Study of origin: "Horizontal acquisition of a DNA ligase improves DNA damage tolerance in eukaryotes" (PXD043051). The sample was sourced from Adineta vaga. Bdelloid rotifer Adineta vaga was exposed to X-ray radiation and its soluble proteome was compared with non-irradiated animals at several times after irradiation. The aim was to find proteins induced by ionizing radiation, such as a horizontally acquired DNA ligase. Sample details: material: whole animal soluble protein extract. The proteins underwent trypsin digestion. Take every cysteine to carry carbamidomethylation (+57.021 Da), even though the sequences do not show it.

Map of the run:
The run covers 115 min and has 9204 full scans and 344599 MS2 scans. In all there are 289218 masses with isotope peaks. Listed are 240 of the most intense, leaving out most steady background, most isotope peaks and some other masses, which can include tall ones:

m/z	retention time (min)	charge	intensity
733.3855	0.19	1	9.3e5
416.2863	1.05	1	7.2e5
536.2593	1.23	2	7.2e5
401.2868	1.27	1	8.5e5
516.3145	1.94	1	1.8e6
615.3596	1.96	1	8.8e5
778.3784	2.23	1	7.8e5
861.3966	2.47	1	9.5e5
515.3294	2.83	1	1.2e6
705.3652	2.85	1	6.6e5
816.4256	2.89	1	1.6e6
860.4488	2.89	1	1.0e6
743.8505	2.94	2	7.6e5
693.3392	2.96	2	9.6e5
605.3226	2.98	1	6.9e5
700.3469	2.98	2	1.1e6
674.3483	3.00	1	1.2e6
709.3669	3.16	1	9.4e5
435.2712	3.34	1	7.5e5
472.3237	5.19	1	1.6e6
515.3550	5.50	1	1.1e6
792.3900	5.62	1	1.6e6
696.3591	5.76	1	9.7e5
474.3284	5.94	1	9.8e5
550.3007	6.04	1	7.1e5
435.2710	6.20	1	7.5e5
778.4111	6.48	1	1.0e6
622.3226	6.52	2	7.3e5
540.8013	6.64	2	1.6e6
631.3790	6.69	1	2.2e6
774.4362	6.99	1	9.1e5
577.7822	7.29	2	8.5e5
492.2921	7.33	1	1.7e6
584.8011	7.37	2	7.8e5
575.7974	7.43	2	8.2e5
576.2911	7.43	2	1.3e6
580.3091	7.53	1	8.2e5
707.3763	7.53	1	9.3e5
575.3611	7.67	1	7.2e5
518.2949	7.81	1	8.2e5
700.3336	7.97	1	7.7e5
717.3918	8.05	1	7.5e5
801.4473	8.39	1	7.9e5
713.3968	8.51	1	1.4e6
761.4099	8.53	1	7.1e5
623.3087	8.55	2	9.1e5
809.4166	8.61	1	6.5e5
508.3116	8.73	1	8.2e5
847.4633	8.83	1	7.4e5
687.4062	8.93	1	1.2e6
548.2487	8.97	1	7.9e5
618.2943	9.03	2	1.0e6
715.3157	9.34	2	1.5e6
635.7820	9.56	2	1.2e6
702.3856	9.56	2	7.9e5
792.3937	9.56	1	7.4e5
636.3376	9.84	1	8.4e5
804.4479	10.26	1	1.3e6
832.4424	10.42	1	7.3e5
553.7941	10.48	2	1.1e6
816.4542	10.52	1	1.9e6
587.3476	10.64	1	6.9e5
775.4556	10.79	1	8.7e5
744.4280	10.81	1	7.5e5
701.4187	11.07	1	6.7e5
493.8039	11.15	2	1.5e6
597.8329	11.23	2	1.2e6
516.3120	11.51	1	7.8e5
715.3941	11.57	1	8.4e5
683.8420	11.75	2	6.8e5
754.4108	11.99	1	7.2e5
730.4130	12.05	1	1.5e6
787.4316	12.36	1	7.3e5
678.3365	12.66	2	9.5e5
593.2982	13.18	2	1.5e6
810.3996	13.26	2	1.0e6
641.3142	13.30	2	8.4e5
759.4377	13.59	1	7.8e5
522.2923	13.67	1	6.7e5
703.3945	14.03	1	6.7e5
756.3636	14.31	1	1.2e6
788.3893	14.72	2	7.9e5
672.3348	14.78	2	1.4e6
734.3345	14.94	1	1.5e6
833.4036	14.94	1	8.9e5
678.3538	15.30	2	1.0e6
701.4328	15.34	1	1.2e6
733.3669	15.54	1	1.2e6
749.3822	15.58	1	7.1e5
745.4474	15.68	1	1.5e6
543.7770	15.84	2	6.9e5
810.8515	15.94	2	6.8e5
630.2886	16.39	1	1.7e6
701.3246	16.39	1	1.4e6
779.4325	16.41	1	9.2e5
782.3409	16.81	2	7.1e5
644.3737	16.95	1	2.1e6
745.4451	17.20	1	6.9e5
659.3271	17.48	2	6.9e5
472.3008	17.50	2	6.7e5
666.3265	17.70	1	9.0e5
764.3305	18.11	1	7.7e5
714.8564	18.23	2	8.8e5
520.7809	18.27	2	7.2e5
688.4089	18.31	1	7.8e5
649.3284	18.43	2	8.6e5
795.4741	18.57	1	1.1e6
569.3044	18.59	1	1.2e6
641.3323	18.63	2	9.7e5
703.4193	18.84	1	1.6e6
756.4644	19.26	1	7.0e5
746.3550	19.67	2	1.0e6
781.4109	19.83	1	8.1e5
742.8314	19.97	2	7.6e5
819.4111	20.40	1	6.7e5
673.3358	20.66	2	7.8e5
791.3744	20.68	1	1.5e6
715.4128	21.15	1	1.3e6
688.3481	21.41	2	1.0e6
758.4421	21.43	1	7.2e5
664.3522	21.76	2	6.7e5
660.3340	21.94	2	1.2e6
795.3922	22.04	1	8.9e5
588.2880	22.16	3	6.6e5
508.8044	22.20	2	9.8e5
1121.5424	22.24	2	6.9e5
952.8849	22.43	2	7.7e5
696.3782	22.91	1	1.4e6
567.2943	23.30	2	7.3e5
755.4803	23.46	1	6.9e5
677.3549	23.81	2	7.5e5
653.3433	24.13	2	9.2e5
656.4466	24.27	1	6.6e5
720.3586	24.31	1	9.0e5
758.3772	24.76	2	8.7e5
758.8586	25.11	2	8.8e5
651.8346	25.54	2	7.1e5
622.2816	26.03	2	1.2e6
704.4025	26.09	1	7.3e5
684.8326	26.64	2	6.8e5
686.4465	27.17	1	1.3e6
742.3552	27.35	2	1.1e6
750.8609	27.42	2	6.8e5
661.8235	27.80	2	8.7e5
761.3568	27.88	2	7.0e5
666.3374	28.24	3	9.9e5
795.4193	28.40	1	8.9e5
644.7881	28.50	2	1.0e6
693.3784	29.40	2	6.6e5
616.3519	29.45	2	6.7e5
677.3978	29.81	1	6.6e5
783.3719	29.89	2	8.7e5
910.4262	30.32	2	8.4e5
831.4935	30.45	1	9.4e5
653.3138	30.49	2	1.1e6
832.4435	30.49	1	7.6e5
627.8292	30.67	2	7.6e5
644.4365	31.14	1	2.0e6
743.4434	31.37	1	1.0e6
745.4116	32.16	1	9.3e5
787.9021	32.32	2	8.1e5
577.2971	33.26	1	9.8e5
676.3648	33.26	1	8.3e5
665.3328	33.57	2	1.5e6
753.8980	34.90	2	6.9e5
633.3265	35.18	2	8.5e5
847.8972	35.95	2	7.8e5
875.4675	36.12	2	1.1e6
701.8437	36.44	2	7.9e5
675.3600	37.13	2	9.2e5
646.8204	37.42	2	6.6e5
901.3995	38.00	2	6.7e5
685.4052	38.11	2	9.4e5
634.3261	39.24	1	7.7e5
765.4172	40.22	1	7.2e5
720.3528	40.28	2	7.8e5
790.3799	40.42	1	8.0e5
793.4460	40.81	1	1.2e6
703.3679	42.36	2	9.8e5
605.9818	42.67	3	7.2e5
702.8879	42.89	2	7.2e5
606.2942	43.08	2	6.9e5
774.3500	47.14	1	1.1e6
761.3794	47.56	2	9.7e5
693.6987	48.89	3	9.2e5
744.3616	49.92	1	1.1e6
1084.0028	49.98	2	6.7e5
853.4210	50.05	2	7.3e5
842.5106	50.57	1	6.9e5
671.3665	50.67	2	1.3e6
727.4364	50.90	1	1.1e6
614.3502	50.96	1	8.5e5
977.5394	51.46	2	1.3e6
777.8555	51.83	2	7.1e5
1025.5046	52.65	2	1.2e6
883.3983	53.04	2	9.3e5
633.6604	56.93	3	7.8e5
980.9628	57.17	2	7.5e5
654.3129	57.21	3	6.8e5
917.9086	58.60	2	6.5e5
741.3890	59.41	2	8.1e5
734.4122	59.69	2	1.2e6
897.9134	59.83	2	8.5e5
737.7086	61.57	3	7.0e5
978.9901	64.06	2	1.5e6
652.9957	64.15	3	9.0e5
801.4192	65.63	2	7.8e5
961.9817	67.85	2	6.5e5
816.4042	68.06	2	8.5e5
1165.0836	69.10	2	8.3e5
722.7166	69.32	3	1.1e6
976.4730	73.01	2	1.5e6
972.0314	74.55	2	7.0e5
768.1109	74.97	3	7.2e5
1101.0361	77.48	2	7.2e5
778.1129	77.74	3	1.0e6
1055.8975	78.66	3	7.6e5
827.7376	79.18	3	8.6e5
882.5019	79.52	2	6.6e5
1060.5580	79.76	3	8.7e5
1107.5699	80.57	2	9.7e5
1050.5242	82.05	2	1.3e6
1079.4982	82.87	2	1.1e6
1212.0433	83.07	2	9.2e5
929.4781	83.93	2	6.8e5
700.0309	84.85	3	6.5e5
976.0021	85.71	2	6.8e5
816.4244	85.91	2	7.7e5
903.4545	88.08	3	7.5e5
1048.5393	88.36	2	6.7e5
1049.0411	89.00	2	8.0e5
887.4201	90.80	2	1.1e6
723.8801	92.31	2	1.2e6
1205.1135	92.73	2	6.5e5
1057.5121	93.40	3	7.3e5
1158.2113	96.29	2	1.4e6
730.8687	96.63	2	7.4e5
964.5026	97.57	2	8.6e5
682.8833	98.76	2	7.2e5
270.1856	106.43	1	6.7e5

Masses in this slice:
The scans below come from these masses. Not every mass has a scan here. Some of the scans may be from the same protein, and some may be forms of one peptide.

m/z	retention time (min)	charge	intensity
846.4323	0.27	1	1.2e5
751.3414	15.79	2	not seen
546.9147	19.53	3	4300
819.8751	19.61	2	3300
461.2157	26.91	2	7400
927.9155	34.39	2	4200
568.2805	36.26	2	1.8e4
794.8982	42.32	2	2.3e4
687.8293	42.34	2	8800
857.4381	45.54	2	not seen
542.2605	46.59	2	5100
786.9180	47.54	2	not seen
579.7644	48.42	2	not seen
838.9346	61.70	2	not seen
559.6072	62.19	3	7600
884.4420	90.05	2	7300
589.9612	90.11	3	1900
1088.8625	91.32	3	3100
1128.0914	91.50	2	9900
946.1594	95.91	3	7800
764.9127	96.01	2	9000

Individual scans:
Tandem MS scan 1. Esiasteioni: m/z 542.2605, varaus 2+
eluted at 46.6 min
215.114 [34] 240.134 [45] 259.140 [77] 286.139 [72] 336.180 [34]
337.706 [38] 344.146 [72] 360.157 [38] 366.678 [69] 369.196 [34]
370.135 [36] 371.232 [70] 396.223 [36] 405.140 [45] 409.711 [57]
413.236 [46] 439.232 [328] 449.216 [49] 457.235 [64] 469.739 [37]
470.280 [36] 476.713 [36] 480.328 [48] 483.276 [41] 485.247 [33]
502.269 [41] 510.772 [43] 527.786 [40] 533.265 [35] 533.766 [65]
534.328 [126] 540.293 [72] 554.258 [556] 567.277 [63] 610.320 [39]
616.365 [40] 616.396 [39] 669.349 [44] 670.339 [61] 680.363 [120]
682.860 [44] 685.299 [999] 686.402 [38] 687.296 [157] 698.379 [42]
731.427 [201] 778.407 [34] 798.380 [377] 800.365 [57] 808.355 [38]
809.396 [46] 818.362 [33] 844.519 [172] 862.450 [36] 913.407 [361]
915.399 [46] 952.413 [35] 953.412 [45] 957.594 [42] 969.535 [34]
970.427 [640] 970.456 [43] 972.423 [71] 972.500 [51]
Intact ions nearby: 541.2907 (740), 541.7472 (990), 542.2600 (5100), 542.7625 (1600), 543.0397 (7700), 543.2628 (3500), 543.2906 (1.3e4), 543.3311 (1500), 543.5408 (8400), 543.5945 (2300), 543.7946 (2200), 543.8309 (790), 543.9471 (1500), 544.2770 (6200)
Matched peaks: 259.140 = y2-NH3 | 286.139 = b3 | 360.157 = int DIM | 439.232 = y3 | 476.713 = y8-H2O 2+ | 554.258 = y4 | 685.299 = y5 | 798.380 = y6 | 808.355 = b7 | 913.407 = y7 | 952.413 = y8-H2O | 953.412 = y8-NH3 | 970.427 = y8
Best match: LGDIMDYTR
Confidence: firm, 99%
Other candidates: n/a
From: a variant or close relative of Phospholipid/glycerol acyltransferase domain-containing protein (BJG266_LOCUS13602, A0A814GM51, Adineta steineri)

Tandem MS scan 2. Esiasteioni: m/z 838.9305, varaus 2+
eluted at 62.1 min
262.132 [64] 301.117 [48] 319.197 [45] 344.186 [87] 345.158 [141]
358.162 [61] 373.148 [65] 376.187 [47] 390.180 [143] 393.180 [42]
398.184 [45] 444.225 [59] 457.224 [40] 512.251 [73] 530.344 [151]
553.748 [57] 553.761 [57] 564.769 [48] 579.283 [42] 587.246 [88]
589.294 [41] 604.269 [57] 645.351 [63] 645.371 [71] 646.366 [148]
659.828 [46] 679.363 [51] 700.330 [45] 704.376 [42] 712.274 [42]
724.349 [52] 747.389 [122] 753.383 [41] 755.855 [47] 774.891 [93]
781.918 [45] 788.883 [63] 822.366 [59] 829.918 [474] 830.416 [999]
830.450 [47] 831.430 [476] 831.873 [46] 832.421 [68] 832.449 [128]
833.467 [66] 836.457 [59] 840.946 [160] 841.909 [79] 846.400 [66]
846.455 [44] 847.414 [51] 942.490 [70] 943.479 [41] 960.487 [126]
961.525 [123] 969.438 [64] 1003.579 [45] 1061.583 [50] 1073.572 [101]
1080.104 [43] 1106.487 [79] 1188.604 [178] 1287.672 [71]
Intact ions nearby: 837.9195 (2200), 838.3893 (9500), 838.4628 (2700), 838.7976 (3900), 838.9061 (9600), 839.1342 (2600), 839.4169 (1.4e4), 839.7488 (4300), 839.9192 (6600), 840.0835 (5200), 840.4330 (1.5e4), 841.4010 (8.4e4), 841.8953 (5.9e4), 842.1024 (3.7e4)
Matched peaks: 358.162 = int DLE | 373.148 = b4-NH3 | 390.180 = b4 | 530.344 = y5 | 587.246 = b6-NH3 | 604.269 = b6 | 645.371 = y6 | 700.330 = b7-NH3 | 774.891 = y14 2+ | 829.918 = precursor-H2O 2+ | 830.416 = precursor-NH3 2+ | 846.400 = b8 | 942.490 = y8-H2O | 943.479 = y8-NH3 | 960.487 = y8 | 1073.572 = y9 | 1188.604 = y10 | 1287.672 = y11
Best match: QGGFVDLEWDGGLKR
Confidence: firm, 99%
Other candidates: n/a
From: Phospholipid/glycerol acyltransferase domain-containing protein (BJG266_LOCUS13602, A0A814GM51, Adineta steineri)

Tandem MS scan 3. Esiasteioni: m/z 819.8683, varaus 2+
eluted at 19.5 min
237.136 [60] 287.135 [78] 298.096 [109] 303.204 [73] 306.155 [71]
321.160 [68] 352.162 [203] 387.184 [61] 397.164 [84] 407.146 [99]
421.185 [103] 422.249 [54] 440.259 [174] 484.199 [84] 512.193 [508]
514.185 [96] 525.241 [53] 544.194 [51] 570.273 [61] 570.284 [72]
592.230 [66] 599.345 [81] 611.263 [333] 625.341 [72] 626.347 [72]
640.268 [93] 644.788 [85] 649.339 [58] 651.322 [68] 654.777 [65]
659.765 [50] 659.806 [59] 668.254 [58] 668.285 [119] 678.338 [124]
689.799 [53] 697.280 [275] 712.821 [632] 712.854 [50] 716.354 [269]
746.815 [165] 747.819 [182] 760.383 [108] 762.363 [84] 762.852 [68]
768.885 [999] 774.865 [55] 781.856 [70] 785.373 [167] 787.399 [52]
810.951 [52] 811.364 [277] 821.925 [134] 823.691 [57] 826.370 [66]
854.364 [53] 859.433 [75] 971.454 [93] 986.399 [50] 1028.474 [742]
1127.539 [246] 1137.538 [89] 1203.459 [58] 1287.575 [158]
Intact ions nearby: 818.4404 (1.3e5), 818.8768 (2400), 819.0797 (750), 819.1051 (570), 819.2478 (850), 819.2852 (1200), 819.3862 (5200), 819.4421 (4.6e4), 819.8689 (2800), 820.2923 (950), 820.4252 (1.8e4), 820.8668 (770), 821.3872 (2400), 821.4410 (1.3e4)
Matched peaks: 237.136 = int VH | 298.096 = int HC | 303.204 = y3 | 352.162 = b3 | 397.164 = int VHC | 422.249 = y4-H2O | 440.259 = y4 | 484.199 = a4 | 512.193 = b4 | 611.263 = b5 | 625.341 = y6 | 659.765 = b11-H2O 2+ | 668.285 = b6 | 697.280 = b12 2+ | 712.821 = y12 2+ | 746.815 = b13 2+ | 762.363 = y13 2+ | 785.373 = y7 | 811.364 = precursor-NH3 2+ | 826.370 = a7 | 854.364 = b7 | 971.454 = y8 | 1028.474 = y9 | 1127.539 = y10 | 1287.575 = y11
Best match: DVHCVGWCGQHGVK
Confidence: firm, 99%
Other candidates: n/a
From: Uncharacterized protein (JYZ213_LOCUS19982, A0A814MAR4, Adineta steineri)

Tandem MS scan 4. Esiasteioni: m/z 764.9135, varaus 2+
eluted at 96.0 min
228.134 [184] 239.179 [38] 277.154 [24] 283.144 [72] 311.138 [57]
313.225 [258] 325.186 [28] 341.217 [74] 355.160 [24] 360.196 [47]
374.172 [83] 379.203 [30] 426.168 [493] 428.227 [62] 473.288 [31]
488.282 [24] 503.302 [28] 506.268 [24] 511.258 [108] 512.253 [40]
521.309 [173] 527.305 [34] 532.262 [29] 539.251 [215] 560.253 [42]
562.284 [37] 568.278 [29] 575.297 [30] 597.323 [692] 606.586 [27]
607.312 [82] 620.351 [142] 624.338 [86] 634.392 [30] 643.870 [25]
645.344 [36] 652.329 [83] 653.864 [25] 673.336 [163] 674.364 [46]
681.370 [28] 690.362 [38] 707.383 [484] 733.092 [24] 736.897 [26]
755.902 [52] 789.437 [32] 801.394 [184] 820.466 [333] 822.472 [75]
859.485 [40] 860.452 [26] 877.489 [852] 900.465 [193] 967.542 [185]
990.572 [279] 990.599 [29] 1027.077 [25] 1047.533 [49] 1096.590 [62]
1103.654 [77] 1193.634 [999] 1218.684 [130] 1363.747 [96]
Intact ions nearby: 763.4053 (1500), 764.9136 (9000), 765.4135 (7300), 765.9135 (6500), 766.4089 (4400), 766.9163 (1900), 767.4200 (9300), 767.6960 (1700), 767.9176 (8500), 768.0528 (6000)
Matched peaks: 283.144 = a2 | 311.138 = b2 | 360.196 = y3 | 426.168 = b3 | 511.258 = a4 | 539.251 = b4 | 620.351 = y5 | 624.338 = a5 | 652.329 = b5 | 690.362 = y6-NH3 | 707.383 = y6 | 755.902 = precursor-H2O 2+ | 820.466 = y7 | 859.485 = y8-H2O | 877.489 = y8 | 990.572 = y9 | 1103.654 = y10 | 1218.684 = y11
Best match: YFDLLGLSFLQGR
Confidence: firm, 99%
Other candidates: n/a
From: Uncharacterized protein (EDS130_LOCUS11394, A0A814BZ85, Adineta ricciae)

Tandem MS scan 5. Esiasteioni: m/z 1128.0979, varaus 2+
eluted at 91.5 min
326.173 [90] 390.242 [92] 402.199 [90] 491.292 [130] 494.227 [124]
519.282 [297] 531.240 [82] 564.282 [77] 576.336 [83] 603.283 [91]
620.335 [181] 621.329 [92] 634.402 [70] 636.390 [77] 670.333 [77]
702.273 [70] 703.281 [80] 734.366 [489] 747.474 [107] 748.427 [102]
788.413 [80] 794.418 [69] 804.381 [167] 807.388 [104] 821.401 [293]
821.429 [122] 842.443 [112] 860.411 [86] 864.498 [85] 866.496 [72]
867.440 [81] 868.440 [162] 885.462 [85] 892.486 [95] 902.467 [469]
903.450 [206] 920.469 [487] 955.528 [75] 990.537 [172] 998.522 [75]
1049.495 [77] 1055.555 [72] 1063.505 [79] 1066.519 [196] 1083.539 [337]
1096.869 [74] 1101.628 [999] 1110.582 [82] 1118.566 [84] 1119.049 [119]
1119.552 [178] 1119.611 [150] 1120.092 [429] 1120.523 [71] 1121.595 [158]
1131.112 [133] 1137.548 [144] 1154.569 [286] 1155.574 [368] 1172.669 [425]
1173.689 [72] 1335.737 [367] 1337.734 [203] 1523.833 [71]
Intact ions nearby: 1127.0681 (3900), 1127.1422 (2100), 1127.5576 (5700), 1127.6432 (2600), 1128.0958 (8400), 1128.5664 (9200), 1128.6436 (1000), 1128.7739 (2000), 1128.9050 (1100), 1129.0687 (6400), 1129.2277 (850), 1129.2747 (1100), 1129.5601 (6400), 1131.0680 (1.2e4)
Matched peaks: 390.242 = b3 | 402.199 = int TNSV | 519.282 = b4 | 620.335 = b5 | 634.402 = y5 | 734.366 = b6 | 747.474 = y6 | 804.381 = b7-NH3 | 821.401 = b7 | 902.467 = b8-H2O | 903.450 = b8-NH3 | 920.469 = b8 | 1066.519 = b9-NH3 | 1083.539 = b9 | 1101.628 = y9 | 1137.548 = b10-NH3 | 1154.569 = b10 | 1155.574 = b10 13C | 1172.669 = y10 | 1335.737 = y11
Best match: YLLETNSVYAPQELFQVIK
Confidence: firm, 99%
Other candidates: n/a
From: Uncharacterized protein (JYZ213_LOCUS19982, A0A814MAR4, Adineta steineri)

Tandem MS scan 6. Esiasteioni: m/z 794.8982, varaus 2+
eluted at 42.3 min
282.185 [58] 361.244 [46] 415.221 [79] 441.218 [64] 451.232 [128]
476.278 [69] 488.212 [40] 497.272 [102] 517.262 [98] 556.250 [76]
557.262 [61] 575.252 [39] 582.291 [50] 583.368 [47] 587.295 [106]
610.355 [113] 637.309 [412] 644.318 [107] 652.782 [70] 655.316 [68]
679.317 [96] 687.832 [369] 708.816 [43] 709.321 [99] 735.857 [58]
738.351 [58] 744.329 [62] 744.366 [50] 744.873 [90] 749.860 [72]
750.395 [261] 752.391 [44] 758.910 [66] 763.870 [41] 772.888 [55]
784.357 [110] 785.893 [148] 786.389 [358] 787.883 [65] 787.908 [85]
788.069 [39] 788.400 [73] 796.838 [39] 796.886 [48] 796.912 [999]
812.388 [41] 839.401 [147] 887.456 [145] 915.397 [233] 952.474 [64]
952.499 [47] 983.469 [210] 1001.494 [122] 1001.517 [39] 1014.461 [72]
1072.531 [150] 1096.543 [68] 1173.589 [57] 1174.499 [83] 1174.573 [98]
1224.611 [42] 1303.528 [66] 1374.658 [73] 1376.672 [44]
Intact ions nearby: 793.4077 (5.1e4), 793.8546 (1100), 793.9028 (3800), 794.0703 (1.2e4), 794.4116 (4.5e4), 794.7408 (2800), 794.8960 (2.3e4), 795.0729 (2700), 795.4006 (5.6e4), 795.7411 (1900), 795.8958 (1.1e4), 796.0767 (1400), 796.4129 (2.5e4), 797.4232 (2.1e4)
Matched peaks: 451.232 = y3 | 517.262 = b5 | 587.295 = y9 2+ | 637.309 = y4 | 644.318 = y10 2+ | 679.317 = y11-NH3 2+ | 687.832 = y11 2+ | 735.857 = y12-NH3 2+ | 744.366 = y12 2+ | 744.873 = y12 2+ 13C | 750.395 = y5 | 785.893 = precursor-H2O 2+ | 786.389 = precursor-NH3 2+ | 839.401 = b8 | 887.456 = y6 | 952.474 = b9 | 1001.494 = y7 | 1072.531 = y8 | 1173.589 = y9 | 1374.658 = y11
Best match: TLSNTANHIWFER
Confidence: firm, 99%
Other candidates: n/a
From: Phospholipid/glycerol acyltransferase domain-containing protein (BJG266_LOCUS13602, A0A814GM51, Adineta steineri)
Probably mixed in: TALECVMEVDHER, charge 2, m/z 794.86; its peaks: 415.221 = b4 | 441.218 = y3 | 556.250 = y4 | 575.252 = b5 | 655.316 = y5 | 784.357 = y6 | 915.397 = y7 | 1174.499 = y9

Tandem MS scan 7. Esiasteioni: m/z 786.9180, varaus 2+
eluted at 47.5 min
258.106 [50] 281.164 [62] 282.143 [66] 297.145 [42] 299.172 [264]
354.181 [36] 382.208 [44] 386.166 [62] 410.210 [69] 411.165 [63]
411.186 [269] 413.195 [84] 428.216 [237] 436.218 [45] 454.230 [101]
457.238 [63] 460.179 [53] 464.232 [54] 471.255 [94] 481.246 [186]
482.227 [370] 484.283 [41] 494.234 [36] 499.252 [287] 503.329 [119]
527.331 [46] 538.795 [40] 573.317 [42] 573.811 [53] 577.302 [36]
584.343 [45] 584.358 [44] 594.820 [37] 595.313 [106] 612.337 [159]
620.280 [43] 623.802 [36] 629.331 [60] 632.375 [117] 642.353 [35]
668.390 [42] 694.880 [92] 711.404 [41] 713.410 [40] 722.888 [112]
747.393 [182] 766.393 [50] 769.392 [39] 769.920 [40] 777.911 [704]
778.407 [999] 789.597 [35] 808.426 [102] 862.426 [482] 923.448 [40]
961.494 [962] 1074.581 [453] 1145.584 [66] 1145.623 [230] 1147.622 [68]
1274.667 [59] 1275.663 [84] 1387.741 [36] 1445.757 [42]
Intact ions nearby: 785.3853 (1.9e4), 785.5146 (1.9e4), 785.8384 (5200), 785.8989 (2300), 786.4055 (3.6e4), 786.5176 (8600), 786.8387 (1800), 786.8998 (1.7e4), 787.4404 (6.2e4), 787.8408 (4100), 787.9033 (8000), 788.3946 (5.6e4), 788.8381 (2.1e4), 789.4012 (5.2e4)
Matched peaks: 281.164 = b3-H2O | 282.143 = b3-NH3 | 299.172 = b3 | 410.210 = b4-H2O | 411.186 = b4-NH3 | 428.216 = b4 | 471.255 = a5 | 481.246 = y8 2+ | 482.227 = b5-NH3 | 499.252 = b5 | 503.329 = y4 | 573.317 = y10 2+ | 584.343 = a6 | 595.313 = b6-NH3 | 612.337 = b6 | 629.331 = y11-NH3 2+ | 632.375 = y5 | 711.404 = b7 | 722.888 = y13 2+ | 747.393 = y6 | 777.911 = precursor-H2O 2+ | 778.407 = precursor-NH3 2+ | 808.426 = b8-H2O | 862.426 = y7 | 923.448 = b9-H2O | 961.494 = y8 | 1074.581 = y9 | 1145.623 = y10 | 1274.667 = y11 | 1275.663 = y11 13C | 1387.741 = y12
Best match: QGLEAIVDDEVTKR
Confidence: firm, 99%
Other candidates: n/a
From: Phospholipid/glycerol acyltransferase domain-containing protein (BJG266_LOCUS13602, A0A814GM51, Adineta steineri)

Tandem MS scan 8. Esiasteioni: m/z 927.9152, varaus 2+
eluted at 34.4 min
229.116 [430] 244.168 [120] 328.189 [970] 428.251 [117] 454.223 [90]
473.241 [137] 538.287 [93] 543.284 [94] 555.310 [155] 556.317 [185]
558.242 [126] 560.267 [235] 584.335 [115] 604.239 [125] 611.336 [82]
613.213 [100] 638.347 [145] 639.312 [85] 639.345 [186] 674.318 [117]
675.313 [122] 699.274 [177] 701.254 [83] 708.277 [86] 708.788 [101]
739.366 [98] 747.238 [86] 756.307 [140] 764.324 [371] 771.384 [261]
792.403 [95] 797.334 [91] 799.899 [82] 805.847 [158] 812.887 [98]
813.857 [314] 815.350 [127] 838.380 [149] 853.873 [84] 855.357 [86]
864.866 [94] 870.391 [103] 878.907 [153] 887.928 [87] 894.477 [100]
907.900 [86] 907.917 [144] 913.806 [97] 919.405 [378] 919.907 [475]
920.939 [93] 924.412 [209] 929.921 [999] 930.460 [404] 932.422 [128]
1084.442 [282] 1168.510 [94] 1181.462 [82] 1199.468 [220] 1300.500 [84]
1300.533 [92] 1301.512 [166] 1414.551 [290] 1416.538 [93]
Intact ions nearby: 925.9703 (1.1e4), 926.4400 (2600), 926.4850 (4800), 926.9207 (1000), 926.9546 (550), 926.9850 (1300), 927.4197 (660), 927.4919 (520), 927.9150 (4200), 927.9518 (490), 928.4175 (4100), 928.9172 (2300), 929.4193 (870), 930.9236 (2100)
Matched peaks: 229.116 = b2 | 244.168 = y2 | 328.189 = b3 | 428.251 = int VINT | 473.241 = y4 | 538.287 = b5-NH3 | 555.310 = b5 | 560.267 = y5 | 638.347 = b6-H2O | 639.345 = b6-NH3 | 674.318 = y6 | 699.274 = y12-NH3 2+ | 764.324 = y13 2+ | 771.384 = b7 | 813.857 = y14 2+ | 919.405 = precursor-NH3 2+ | 919.907 = precursor-NH3 2+ 13C | 924.412 = y8 | 1084.442 = y9 | 1181.462 = y10-H2O | 1199.468 = y10 | 1300.500 = y11 | 1414.551 = y12
Best match: VEVINTDCSYNSNDPK
Confidence: firm, 99%
Other candidates: n/a
From: a variant or close relative of Uncharacterized protein (JYZ213_LOCUS19982, A0A814MAR4, Adineta steineri)

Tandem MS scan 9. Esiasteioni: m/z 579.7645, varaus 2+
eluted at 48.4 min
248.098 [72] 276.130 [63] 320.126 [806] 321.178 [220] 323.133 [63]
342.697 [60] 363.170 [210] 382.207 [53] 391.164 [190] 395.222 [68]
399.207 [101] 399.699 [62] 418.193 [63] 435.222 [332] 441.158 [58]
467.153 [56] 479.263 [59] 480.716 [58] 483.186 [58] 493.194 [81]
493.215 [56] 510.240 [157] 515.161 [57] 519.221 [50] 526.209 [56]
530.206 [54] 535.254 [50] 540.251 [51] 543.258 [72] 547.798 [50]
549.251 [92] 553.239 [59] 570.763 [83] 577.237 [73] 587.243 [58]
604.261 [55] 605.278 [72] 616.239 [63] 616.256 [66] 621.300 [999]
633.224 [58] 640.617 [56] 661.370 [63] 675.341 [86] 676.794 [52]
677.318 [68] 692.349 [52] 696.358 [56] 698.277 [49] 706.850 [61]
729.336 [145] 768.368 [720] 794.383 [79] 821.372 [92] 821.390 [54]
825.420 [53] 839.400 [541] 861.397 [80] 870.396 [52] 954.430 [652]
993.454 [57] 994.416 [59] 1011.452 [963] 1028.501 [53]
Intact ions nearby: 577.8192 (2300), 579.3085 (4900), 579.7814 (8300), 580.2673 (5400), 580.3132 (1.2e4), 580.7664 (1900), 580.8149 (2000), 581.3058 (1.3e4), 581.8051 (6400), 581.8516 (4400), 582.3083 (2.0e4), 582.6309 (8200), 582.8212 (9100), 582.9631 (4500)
Matched peaks: 320.126 = b3 | 321.178 = y3 | 391.164 = b4 | 418.193 = y4-NH3 | 435.222 = y4 | 570.763 = precursor-H2O 2+ | 621.300 = y5 | 768.368 = y6 | 821.390 = y7-H2O | 839.400 = y7 | 954.430 = y8 | 993.454 = y9-H2O | 994.416 = b9-H2O | 1011.452 = y9
Best match: FGDAFWNSSK
Confidence: firm, 99%
Other candidates: n/a
From: a variant or close relative of Phospholipid/glycerol acyltransferase domain-containing protein (BJG266_LOCUS13602, A0A814GM51, Adineta steineri)

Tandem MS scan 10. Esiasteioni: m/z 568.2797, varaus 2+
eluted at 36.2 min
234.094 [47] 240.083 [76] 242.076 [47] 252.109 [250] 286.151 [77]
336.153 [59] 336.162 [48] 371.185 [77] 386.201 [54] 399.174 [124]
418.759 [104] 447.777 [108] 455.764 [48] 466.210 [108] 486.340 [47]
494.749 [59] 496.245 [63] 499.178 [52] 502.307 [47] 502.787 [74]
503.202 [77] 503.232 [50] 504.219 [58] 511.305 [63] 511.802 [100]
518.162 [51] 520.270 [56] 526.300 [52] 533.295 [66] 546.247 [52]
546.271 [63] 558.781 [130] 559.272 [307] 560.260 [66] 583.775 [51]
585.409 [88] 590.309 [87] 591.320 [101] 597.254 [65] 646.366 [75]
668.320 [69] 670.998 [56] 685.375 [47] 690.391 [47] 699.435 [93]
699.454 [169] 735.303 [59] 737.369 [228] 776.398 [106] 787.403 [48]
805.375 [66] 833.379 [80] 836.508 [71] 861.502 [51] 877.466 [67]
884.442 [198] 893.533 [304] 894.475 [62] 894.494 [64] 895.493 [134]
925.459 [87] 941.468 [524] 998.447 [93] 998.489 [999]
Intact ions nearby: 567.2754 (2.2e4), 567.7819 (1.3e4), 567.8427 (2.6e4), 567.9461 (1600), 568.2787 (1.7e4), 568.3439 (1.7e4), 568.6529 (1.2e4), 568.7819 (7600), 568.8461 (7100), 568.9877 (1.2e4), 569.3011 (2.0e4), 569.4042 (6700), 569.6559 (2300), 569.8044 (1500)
Matched peaks: 252.109 = b3 | 286.151 = y2-NH3 | 371.185 = a4 | 399.174 = b4 | 533.295 = y4 | 546.247 = b5 | 559.272 = precursor-H2O 2+ | 590.309 = y5 | 737.369 = y6 | 833.379 = b8 | 884.442 = y7 | 941.468 = y8 | 998.489 = y9
Best match: HGGFFGMVQR
Confidence: firm, 99%
Other candidates: n/a
From: Phospholipid/glycerol acyltransferase domain-containing protein (BJG266_LOCUS13602, A0A814GM51, Adineta steineri)

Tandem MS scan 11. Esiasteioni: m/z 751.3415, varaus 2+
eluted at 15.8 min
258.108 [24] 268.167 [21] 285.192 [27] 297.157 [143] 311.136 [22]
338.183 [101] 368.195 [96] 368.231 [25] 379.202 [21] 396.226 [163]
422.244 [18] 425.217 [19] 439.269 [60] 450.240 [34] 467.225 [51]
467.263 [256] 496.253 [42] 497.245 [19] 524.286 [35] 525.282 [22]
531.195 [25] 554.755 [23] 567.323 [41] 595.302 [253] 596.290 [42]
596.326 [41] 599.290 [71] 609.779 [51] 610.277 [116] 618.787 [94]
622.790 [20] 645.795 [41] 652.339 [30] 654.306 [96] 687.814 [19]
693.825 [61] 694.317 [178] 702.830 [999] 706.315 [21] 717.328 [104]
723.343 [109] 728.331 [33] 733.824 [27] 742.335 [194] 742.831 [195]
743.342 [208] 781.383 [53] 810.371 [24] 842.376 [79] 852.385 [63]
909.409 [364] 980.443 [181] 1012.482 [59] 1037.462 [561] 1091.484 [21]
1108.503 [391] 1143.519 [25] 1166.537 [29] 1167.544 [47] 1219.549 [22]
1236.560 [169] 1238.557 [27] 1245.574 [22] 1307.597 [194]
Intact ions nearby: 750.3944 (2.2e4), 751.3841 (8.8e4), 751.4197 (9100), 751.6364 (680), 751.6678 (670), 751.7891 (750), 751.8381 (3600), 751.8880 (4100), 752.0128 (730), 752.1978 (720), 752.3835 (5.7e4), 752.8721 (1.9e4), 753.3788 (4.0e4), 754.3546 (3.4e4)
Matched peaks: 258.108 = b2 | 599.290 = y5 | 622.790 = y11 2+ | 728.331 = y6 | 742.335 = precursor-H2O 2+ | 742.831 = precursor-NH3 2+ | 842.376 = y7 | 1012.482 = y9 | 1143.519 = y10
Best match: QETMGLNEGETHR
Confidence: good, 90%
Other candidates: n/a
From: Uncharacterized protein (EDS130_LOCUS11394, A0A814BZ85, Adineta ricciae)

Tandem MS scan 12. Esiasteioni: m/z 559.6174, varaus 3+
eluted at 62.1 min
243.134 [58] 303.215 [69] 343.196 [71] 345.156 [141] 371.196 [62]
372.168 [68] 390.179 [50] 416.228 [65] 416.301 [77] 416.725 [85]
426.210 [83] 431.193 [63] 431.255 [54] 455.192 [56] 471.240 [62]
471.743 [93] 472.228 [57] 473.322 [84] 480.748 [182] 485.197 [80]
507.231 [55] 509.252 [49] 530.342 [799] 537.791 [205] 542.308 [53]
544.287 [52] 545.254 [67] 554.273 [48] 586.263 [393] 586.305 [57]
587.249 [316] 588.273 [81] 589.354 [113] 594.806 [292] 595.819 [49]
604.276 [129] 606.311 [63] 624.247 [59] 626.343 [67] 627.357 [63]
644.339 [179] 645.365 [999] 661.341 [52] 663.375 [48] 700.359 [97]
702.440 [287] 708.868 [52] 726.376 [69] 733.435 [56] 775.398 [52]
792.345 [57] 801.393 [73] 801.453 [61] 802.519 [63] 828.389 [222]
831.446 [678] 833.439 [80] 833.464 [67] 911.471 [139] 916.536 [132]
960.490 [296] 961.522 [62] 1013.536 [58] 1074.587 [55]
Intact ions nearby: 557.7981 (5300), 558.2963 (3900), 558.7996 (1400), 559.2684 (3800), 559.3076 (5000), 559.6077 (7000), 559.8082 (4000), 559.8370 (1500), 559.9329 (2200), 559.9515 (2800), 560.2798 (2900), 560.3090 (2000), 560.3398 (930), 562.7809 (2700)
The same neutral mass as scan 2, at another charge and at about the same time. The peaks in common include that scan's b4, b6, y5, y6 and y8.
Matched peaks: 243.134 = int LE | 303.215 = y2 | 372.168 = b4-H2O | 390.179 = b4 | 416.228 = y7 2+ | 416.301 = y3 | 471.240 = b5-H2O | 471.743 = y8-H2O 2+ | 473.322 = y4 | 480.748 = y8 2+ | 530.342 = y5 | 586.263 = b6-H2O | 587.249 = b6-NH3 | 594.806 = y10 2+ | 604.276 = b6 | 627.357 = y6-H2O | 644.339 = y11 2+ | 645.365 = y6 | 708.868 = y12-H2O 2+ | 828.389 = b8-H2O | 831.446 = y7 | 960.490 = y8
Best match: QGGFVDLEWDGGLKR
Confidence: firm, 99%
Other candidates: n/a
From: Phospholipid/glycerol acyltransferase domain-containing protein (BJG266_LOCUS13602, A0A814GM51, Adineta steineri)

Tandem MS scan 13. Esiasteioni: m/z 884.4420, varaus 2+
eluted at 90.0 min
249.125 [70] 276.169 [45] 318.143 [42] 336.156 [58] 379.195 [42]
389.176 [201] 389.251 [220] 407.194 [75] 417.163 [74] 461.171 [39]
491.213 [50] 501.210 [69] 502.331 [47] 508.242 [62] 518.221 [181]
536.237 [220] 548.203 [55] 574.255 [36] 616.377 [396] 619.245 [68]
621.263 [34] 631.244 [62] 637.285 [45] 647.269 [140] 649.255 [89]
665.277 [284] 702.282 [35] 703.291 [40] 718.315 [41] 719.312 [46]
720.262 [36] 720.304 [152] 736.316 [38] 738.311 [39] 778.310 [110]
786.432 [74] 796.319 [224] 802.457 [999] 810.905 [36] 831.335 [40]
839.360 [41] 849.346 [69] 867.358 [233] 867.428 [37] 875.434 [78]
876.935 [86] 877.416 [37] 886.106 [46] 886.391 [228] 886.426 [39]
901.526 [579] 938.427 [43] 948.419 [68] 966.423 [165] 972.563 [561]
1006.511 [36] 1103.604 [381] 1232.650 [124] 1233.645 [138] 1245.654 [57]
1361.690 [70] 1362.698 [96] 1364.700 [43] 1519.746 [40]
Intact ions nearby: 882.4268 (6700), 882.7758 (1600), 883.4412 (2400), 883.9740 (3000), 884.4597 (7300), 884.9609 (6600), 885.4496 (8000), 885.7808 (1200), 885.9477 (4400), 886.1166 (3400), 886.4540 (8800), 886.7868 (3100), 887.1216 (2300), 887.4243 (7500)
Matched peaks: 249.125 = b2 | 276.169 = y2 | 318.143 = b3-H2O | 336.156 = b3 | 379.195 = a4 | 389.251 = y3 | 407.194 = b4 | 417.163 = int SAEE | 461.171 = int AEEM | 502.331 = y4 | 508.242 = a5 | 518.221 = b5-H2O | 536.237 = b5 | 616.377 = y5 | 637.285 = a6 | 647.269 = b6-H2O | 665.277 = b6 | 778.310 = b7-H2O | 796.319 = b7 | 802.457 = y6 | 810.905 = y14 2+ | 839.360 = a8 | 849.346 = b8-H2O | 867.358 = b8 | 875.434 = precursor-H2O 2+ | 901.526 = y7 | 938.427 = a9 | 948.419 = b9-H2O | 966.423 = b9 | 972.563 = y8 | 1103.604 = y9 | 1232.650 = y10 | 1233.645 = y10 13C | 1361.690 = y11 | 1362.698 = y11 13C | 1519.746 = y13
Best match: FTSAEEMAVWNLLTR
Confidence: firm, 99%
Other candidates: n/a
From: Phospholipid/glycerol acyltransferase domain-containing protein (BJG266_LOCUS13602, A0A814GM51, Adineta steineri)

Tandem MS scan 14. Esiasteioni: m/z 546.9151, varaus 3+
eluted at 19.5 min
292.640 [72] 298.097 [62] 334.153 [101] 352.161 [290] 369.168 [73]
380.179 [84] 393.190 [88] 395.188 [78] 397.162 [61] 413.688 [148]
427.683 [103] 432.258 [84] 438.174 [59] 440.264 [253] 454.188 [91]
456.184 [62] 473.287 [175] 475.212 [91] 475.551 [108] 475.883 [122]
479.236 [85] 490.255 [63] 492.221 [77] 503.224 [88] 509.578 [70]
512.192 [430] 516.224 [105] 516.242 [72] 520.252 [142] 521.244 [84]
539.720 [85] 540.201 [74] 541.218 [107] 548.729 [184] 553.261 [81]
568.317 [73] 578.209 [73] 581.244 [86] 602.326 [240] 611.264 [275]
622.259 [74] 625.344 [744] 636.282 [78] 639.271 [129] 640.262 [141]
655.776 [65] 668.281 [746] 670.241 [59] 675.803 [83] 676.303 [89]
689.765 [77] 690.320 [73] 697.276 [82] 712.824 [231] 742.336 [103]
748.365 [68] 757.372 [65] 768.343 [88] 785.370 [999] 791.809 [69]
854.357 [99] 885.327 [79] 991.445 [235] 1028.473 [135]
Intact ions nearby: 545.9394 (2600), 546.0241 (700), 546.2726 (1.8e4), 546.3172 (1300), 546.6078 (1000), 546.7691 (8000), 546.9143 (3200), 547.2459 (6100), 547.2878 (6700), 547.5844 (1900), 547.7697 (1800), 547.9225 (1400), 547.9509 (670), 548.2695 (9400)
Same neutral mass as scan 3, at another charge and at about the same time. The peaks in common include scan 3's b6, b7, b12 2+, y4, y6, y7, y9 and y12 2+.
Matched peaks: 298.097 = int HC | 334.153 = b3-H2O | 352.161 = b3 | 393.190 = y7 2+ | 397.162 = int VHC | 427.683 = b7 2+ | 440.264 = y4 | 454.188 = int HCVG | 475.551 = y12 3+ | 475.883 = y12 3+ 13C | 512.192 = b4 | 568.317 = y5 | 611.264 = b5 | 625.344 = y6 | 668.281 = b6 | 697.276 = b12 2+ | 712.824 = y12 2+ | 768.343 = y7-NH3 | 785.370 = y7 | 854.357 = b7 | 1028.473 = y9
Best match: DVHCVGWCGQHGVK
Confidence: firm, 99%
Other candidates: n/a
From: Uncharacterized protein (JYZ213_LOCUS19982, A0A814MAR4, Adineta steineri)

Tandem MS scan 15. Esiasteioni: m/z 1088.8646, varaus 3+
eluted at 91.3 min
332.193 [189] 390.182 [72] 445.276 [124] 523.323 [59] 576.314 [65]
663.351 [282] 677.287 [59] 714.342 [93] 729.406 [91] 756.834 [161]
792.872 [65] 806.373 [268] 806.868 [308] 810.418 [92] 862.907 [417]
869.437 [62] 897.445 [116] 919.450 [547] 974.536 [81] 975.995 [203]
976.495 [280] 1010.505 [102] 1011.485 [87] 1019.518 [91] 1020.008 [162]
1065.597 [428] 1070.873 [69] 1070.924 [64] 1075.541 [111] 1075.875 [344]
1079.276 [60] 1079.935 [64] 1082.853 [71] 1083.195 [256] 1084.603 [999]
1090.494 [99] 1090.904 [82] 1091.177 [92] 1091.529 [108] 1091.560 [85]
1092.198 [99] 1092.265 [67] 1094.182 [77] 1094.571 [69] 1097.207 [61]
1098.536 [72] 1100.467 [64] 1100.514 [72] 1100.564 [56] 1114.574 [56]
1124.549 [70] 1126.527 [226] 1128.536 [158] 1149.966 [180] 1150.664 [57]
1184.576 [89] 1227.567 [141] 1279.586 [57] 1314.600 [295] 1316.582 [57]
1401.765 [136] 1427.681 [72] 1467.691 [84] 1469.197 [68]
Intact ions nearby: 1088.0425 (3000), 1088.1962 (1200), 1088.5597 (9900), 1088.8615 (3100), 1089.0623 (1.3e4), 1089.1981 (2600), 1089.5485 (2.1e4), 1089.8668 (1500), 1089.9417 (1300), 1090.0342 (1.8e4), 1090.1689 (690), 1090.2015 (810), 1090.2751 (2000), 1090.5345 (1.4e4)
Matched peaks: 332.193 = y3 | 445.276 = y4 | 576.314 = y5 | 663.351 = y6 | 714.342 = y13 2+ | 756.834 = b14 2+ | 806.373 = b15 2+ | 806.868 = b15 2+ 13C | 810.418 = y7 | 862.907 = b16 2+ | 897.445 = y8 | 919.450 = b17 2+ | 975.995 = b18 2+ | 976.495 = b18 2+ 13C | 1010.505 = b19-H2O 2+ | 1011.485 = y9 | 1019.518 = b19 2+ | 1082.853 = precursor-H2O 3+ | 1083.195 = precursor-NH3 3+ | 1100.467 = b10 | 1126.527 = y10 | 1184.576 = b22 2+ | 1227.567 = y11 | 1314.600 = y12 | 1427.681 = y13
Best match: CGSICVANHTSPIDVIILSTDNSFSMIGQK
Confidence: firm, 99%
Other candidates: n/a
From: Phospholipid/glycerol acyltransferase domain-containing protein (BJG266_LOCUS13602, A0A814GM51, Adineta steineri)

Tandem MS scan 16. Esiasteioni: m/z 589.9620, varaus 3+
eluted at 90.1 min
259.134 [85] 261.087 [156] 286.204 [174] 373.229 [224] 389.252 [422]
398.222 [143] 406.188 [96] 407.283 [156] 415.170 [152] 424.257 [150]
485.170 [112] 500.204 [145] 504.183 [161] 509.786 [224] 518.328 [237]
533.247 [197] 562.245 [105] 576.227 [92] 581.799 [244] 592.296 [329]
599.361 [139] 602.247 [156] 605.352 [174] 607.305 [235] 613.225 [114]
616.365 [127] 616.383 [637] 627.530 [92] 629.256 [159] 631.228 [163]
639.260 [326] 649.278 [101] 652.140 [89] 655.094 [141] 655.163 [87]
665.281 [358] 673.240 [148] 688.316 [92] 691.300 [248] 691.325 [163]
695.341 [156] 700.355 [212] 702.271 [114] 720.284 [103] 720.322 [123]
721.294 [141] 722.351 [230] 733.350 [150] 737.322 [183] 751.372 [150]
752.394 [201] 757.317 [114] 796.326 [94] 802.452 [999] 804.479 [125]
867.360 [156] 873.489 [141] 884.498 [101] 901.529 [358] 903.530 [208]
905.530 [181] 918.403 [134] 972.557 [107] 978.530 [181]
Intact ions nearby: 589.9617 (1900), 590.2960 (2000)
Same neutral mass as scan 13, at another charge and at about the same time. The peaks in common include scan 13's b6, b7, b8, y3, y5, y6, y7 and y8.
Matched peaks: 389.252 = y3 | 599.361 = y5-NH3 | 616.383 = y5 | 665.281 = b6 | 751.372 = y13-H2O 2+ | 796.326 = b7 | 802.452 = y6 | 867.360 = b8 | 884.498 = y7-NH3 | 901.529 = y7 | 972.557 = y8
Best match: FTSAEEMAVWNLLTR
Confidence: good, 90%
Other candidates: n/a
From: Phospholipid/glycerol acyltransferase domain-containing protein (BJG266_LOCUS13602, A0A814GM51, Adineta steineri)

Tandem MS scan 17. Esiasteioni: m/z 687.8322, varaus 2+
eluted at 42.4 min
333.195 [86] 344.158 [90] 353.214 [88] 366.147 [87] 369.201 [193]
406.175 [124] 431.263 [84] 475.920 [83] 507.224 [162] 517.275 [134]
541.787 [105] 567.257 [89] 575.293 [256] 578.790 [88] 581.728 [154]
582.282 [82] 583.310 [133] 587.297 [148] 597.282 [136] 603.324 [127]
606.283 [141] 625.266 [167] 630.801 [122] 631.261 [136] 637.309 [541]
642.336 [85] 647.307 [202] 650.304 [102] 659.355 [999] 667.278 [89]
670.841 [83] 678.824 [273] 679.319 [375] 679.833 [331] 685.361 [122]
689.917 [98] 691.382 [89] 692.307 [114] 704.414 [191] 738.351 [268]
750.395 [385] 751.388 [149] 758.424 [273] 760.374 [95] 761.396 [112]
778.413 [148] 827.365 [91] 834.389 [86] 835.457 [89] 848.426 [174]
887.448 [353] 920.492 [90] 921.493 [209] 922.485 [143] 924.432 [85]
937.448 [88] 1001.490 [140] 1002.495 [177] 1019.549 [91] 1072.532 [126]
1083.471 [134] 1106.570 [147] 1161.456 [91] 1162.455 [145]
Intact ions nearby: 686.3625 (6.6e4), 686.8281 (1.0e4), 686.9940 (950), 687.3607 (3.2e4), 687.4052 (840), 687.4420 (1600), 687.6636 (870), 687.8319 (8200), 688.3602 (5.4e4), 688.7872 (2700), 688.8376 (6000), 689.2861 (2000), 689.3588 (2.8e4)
Relative to scan 6, the neutral mass is about 214.13 Da lighter. Shared peaks include scan 6's y4, y5, y6, y7, y8 and y9 2+. Shifted by that mass: that scan's b8 to 625.266 (b6 here), b9 to 738.351 (b7 here).
Matched peaks: 578.790 = y9-NH3 2+ | 587.297 = y9 2+ | 625.266 = b6 | 637.309 = y4 | 678.824 = precursor-H2O 2+ | 679.319 = precursor-NH3 2+ | 738.351 = b7 | 750.395 = y5 | 887.448 = y6 | 924.432 = b8 | 1001.490 = y7 | 1002.495 = y7 13C | 1072.532 = y8
Best match: SNTANHIWFER
Confidence: firm, 99%
Other candidates: n/a
From: Phospholipid/glycerol acyltransferase domain-containing protein (BJG266_LOCUS13602, A0A814GM51, Adineta steineri)

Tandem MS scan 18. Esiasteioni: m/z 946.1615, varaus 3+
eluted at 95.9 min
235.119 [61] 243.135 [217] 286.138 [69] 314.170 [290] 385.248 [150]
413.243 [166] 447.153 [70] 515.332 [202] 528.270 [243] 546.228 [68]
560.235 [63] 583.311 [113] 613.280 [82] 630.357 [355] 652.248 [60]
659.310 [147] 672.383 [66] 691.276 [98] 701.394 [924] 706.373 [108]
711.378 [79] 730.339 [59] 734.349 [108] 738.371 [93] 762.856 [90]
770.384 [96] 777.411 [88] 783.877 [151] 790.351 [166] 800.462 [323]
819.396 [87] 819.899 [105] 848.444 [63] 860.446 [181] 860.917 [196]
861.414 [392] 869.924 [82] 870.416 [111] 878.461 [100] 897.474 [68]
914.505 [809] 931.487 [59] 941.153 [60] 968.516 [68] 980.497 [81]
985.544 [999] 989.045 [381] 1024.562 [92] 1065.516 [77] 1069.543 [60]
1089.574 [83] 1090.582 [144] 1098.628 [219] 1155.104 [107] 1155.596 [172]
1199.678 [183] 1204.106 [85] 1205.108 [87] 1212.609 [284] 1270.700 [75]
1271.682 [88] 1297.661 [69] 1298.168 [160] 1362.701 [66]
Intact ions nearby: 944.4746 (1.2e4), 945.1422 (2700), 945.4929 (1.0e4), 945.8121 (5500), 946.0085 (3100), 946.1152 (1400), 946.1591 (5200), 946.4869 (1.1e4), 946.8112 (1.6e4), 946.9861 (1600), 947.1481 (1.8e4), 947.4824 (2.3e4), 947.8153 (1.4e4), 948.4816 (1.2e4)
Matched peaks: 243.135 = b2 | 286.138 = int AVD | 314.170 = b3 | 385.248 = a4 | 413.243 = b4 | 515.332 = y4 | 528.270 = b5 | 630.357 = y5 | 659.310 = b6 | 701.394 = y6 | 706.373 = int PHLVCV | 800.462 = y7 | 1155.104 = y21 2+ | 1155.596 = y21 2+ 13C | 1204.106 = y22-NH3 2+ | 1212.609 = y22 2+ | 1297.661 = y24 2+ | 1298.168 = y24 2+ 13C
Best match: IEAVDMM[Oxidation]APHLVCVAAIAKVADNLIR
Confidence: fair, 80%
Other candidates: IEAVDM[Oxidation]MAPHLVCVAAIAKVADNLIR, speculative, 10%
From: Uncharacterized protein (JYZ213_LOCUS19982, A0A814MAR4, Adineta steineri)

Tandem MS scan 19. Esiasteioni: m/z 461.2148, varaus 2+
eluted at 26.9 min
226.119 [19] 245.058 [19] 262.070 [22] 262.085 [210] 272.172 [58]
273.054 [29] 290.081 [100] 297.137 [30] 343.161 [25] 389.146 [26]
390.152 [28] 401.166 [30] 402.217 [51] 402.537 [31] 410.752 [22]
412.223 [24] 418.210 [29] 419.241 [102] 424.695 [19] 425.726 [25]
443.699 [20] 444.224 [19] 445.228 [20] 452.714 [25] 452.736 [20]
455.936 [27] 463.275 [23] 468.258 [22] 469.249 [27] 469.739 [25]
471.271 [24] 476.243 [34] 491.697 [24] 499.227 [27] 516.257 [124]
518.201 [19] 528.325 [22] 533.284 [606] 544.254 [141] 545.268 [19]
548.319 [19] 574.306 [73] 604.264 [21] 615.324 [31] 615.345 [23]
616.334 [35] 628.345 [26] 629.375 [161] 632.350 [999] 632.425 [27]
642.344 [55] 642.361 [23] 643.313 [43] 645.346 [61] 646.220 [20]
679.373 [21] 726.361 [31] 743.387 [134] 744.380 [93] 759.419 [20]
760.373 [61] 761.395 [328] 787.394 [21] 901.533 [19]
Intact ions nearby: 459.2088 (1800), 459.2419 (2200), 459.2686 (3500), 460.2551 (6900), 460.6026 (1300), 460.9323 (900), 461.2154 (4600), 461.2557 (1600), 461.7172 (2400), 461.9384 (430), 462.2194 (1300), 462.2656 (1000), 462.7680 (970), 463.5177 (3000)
Matched peaks: 262.085 = a2 | 272.172 = y2 | 290.081 = b2 | 343.161 = int EVN | 389.146 = b3 | 402.217 = y3-NH3 | 419.241 = y3 | 516.257 = y4-NH3 | 533.284 = y4 | 615.324 = y5-NH3 | 632.350 = y5 | 743.387 = y6-H2O | 761.395 = y6
Best match: CEVNFPR
Confidence: firm, 99%
Other candidates: n/a
From: Basement membrane-specific heparan sulfate proteoglycan core protein (VCS650_LOCUS23402, A0A814TID0, Adineta steineri)

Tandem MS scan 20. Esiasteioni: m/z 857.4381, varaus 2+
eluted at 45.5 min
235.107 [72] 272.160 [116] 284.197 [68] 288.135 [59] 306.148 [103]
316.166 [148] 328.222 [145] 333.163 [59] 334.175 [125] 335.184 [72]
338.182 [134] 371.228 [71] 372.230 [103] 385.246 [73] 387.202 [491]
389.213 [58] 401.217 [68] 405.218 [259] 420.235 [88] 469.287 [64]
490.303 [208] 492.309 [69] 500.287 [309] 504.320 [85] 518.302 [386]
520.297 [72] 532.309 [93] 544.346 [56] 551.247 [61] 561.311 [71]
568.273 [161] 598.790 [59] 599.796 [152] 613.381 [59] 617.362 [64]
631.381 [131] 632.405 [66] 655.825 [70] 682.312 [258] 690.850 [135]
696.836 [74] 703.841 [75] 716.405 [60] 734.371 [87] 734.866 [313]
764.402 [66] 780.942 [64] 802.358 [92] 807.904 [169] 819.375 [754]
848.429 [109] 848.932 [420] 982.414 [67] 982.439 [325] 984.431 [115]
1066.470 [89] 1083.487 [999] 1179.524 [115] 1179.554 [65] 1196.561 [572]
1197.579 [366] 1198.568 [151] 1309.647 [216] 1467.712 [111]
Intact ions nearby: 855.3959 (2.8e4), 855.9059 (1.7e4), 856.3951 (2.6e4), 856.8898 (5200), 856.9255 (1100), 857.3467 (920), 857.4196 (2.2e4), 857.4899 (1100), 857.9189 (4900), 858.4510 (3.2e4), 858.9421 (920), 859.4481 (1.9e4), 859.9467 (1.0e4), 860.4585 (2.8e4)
Matched peaks: 235.107 = int FS | 272.160 = int SAI | 316.166 = b3-H2O | 328.222 = int IIT | 334.175 = b3 | 338.182 = y2 | 385.246 = int SAII | 387.202 = b4-H2O | 405.218 = b4 | 490.303 = a5 | 500.287 = b5-H2O | 518.302 = b5 | 551.247 = y4-NH3 | 568.273 = y4 | 598.790 = y9 2+ | 613.381 = b6-H2O | 631.381 = b6 | 682.312 = y5 | 690.850 = y11 2+ | 734.371 = y12 2+ | 802.358 = y6-NH3 | 807.904 = y13 2+ | 819.375 = y6 | 848.429 = precursor-H2O 2+ | 848.932 = precursor-NH3 2+ | 982.439 = y7 | 1066.470 = y8-NH3 | 1083.487 = y8 | 1179.554 = y9-NH3 | 1196.561 = y9 | 1309.647 = y10 | 1467.712 = y12
Best match: VFSAIITYHNTEYR
Confidence: firm, 99%
Other candidates: n/a
From: Phospholipid/glycerol acyltransferase domain-containing protein (BJG266_LOCUS13602, A0A814GM51, Adineta steineri)

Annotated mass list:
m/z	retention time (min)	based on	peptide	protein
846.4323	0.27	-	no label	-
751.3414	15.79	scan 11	QETMGLNEGETHR	Uncharacterized protein (A0A814BZ85)
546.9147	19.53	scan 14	DVHCVGWCGQHGVK	Uncharacterized protein (A0A814MAR4)
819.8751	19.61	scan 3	DVHCVGWCGQHGVK	Uncharacterized protein (A0A814MAR4)
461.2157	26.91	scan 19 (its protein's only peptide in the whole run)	CEVNFPR	Basement membrane-specific heparan sulfate proteoglycan core protein (A0A814TID0) (rests on one peptide)
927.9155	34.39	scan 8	VEVINTDCSYNSNDPK	a variant or close relative of Uncharacterized protein (A0A814MAR4)
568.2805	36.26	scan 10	HGGFFGMVQR	Phospholipid/glycerol acyltransferase domain-containing protein (A0A814GM51)
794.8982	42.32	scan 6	TLSNTANHIWFER	Phospholipid/glycerol acyltransferase domain-containing protein (A0A814GM51)
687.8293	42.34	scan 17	SNTANHIWFER	Phospholipid/glycerol acyltransferase domain-containing protein (A0A814GM51)
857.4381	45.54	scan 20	VFSAIITYHNTEYR	Phospholipid/glycerol acyltransferase domain-containing protein (A0A814GM51)
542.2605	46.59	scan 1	LGDIMDYTR	a variant or close relative of Phospholipid/glycerol acyltransferase domain-containing protein (A0A814GM51)
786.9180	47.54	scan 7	QGLEAIVDDEVTKR	Phospholipid/glycerol acyltransferase domain-containing protein (A0A814GM51)
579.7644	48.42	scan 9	FGDAFWNSSK	a variant or close relative of Phospholipid/glycerol acyltransferase domain-containing protein (A0A814GM51)
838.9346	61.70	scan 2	QGGFVDLEWDGGLKR	Phospholipid/glycerol acyltransferase domain-containing protein (A0A814GM51)
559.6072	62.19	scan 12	QGGFVDLEWDGGLKR	Phospholipid/glycerol acyltransferase domain-containing protein (A0A814GM51)
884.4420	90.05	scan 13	FTSAEEMAVWNLLTR	Phospholipid/glycerol acyltransferase domain-containing protein (A0A814GM51)
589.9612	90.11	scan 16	FTSAEEMAVWNLLTR	Phospholipid/glycerol acyltransferase domain-containing protein (A0A814GM51)
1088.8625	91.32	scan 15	CGSICVANHTSPIDVIILSTDNSFSMIGQK	Phospholipid/glycerol acyltransferase domain-containing protein (A0A814GM51)
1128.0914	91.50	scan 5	YLLETNSVYAPQELFQVIK	Uncharacterized protein (A0A814MAR4)
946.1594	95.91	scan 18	IEAVDMM[Oxidation]APHLVCVAAIAKVADNLIR (site uncertain)	Uncharacterized protein (A0A814MAR4)
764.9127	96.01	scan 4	YFDLLGLSFLQGR	Uncharacterized protein (A0A814BZ85)

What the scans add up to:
- Scans 1, 2, 6, 7, 9, 10, 12, 13, 15, 16, 17 and 20: 10 peptides of Phospholipid/glycerol acyltransferase domain-containing protein (BJG266_LOCUS13602, A0A814GM51, Adineta steineri) or of its close relatives.
- Scans 3, 5, 8, 14 and 18: 4 peptides of Uncharacterized protein (JYZ213_LOCUS19982, A0A814MAR4, Adineta steineri) or of its close relatives.
- Scans 4 and 11: 2 peptides of Uncharacterized protein (EDS130_LOCUS11394, A0A814BZ85, Adineta ricciae). These scans cover residues 71-83 and 139-151 of its 270 residues.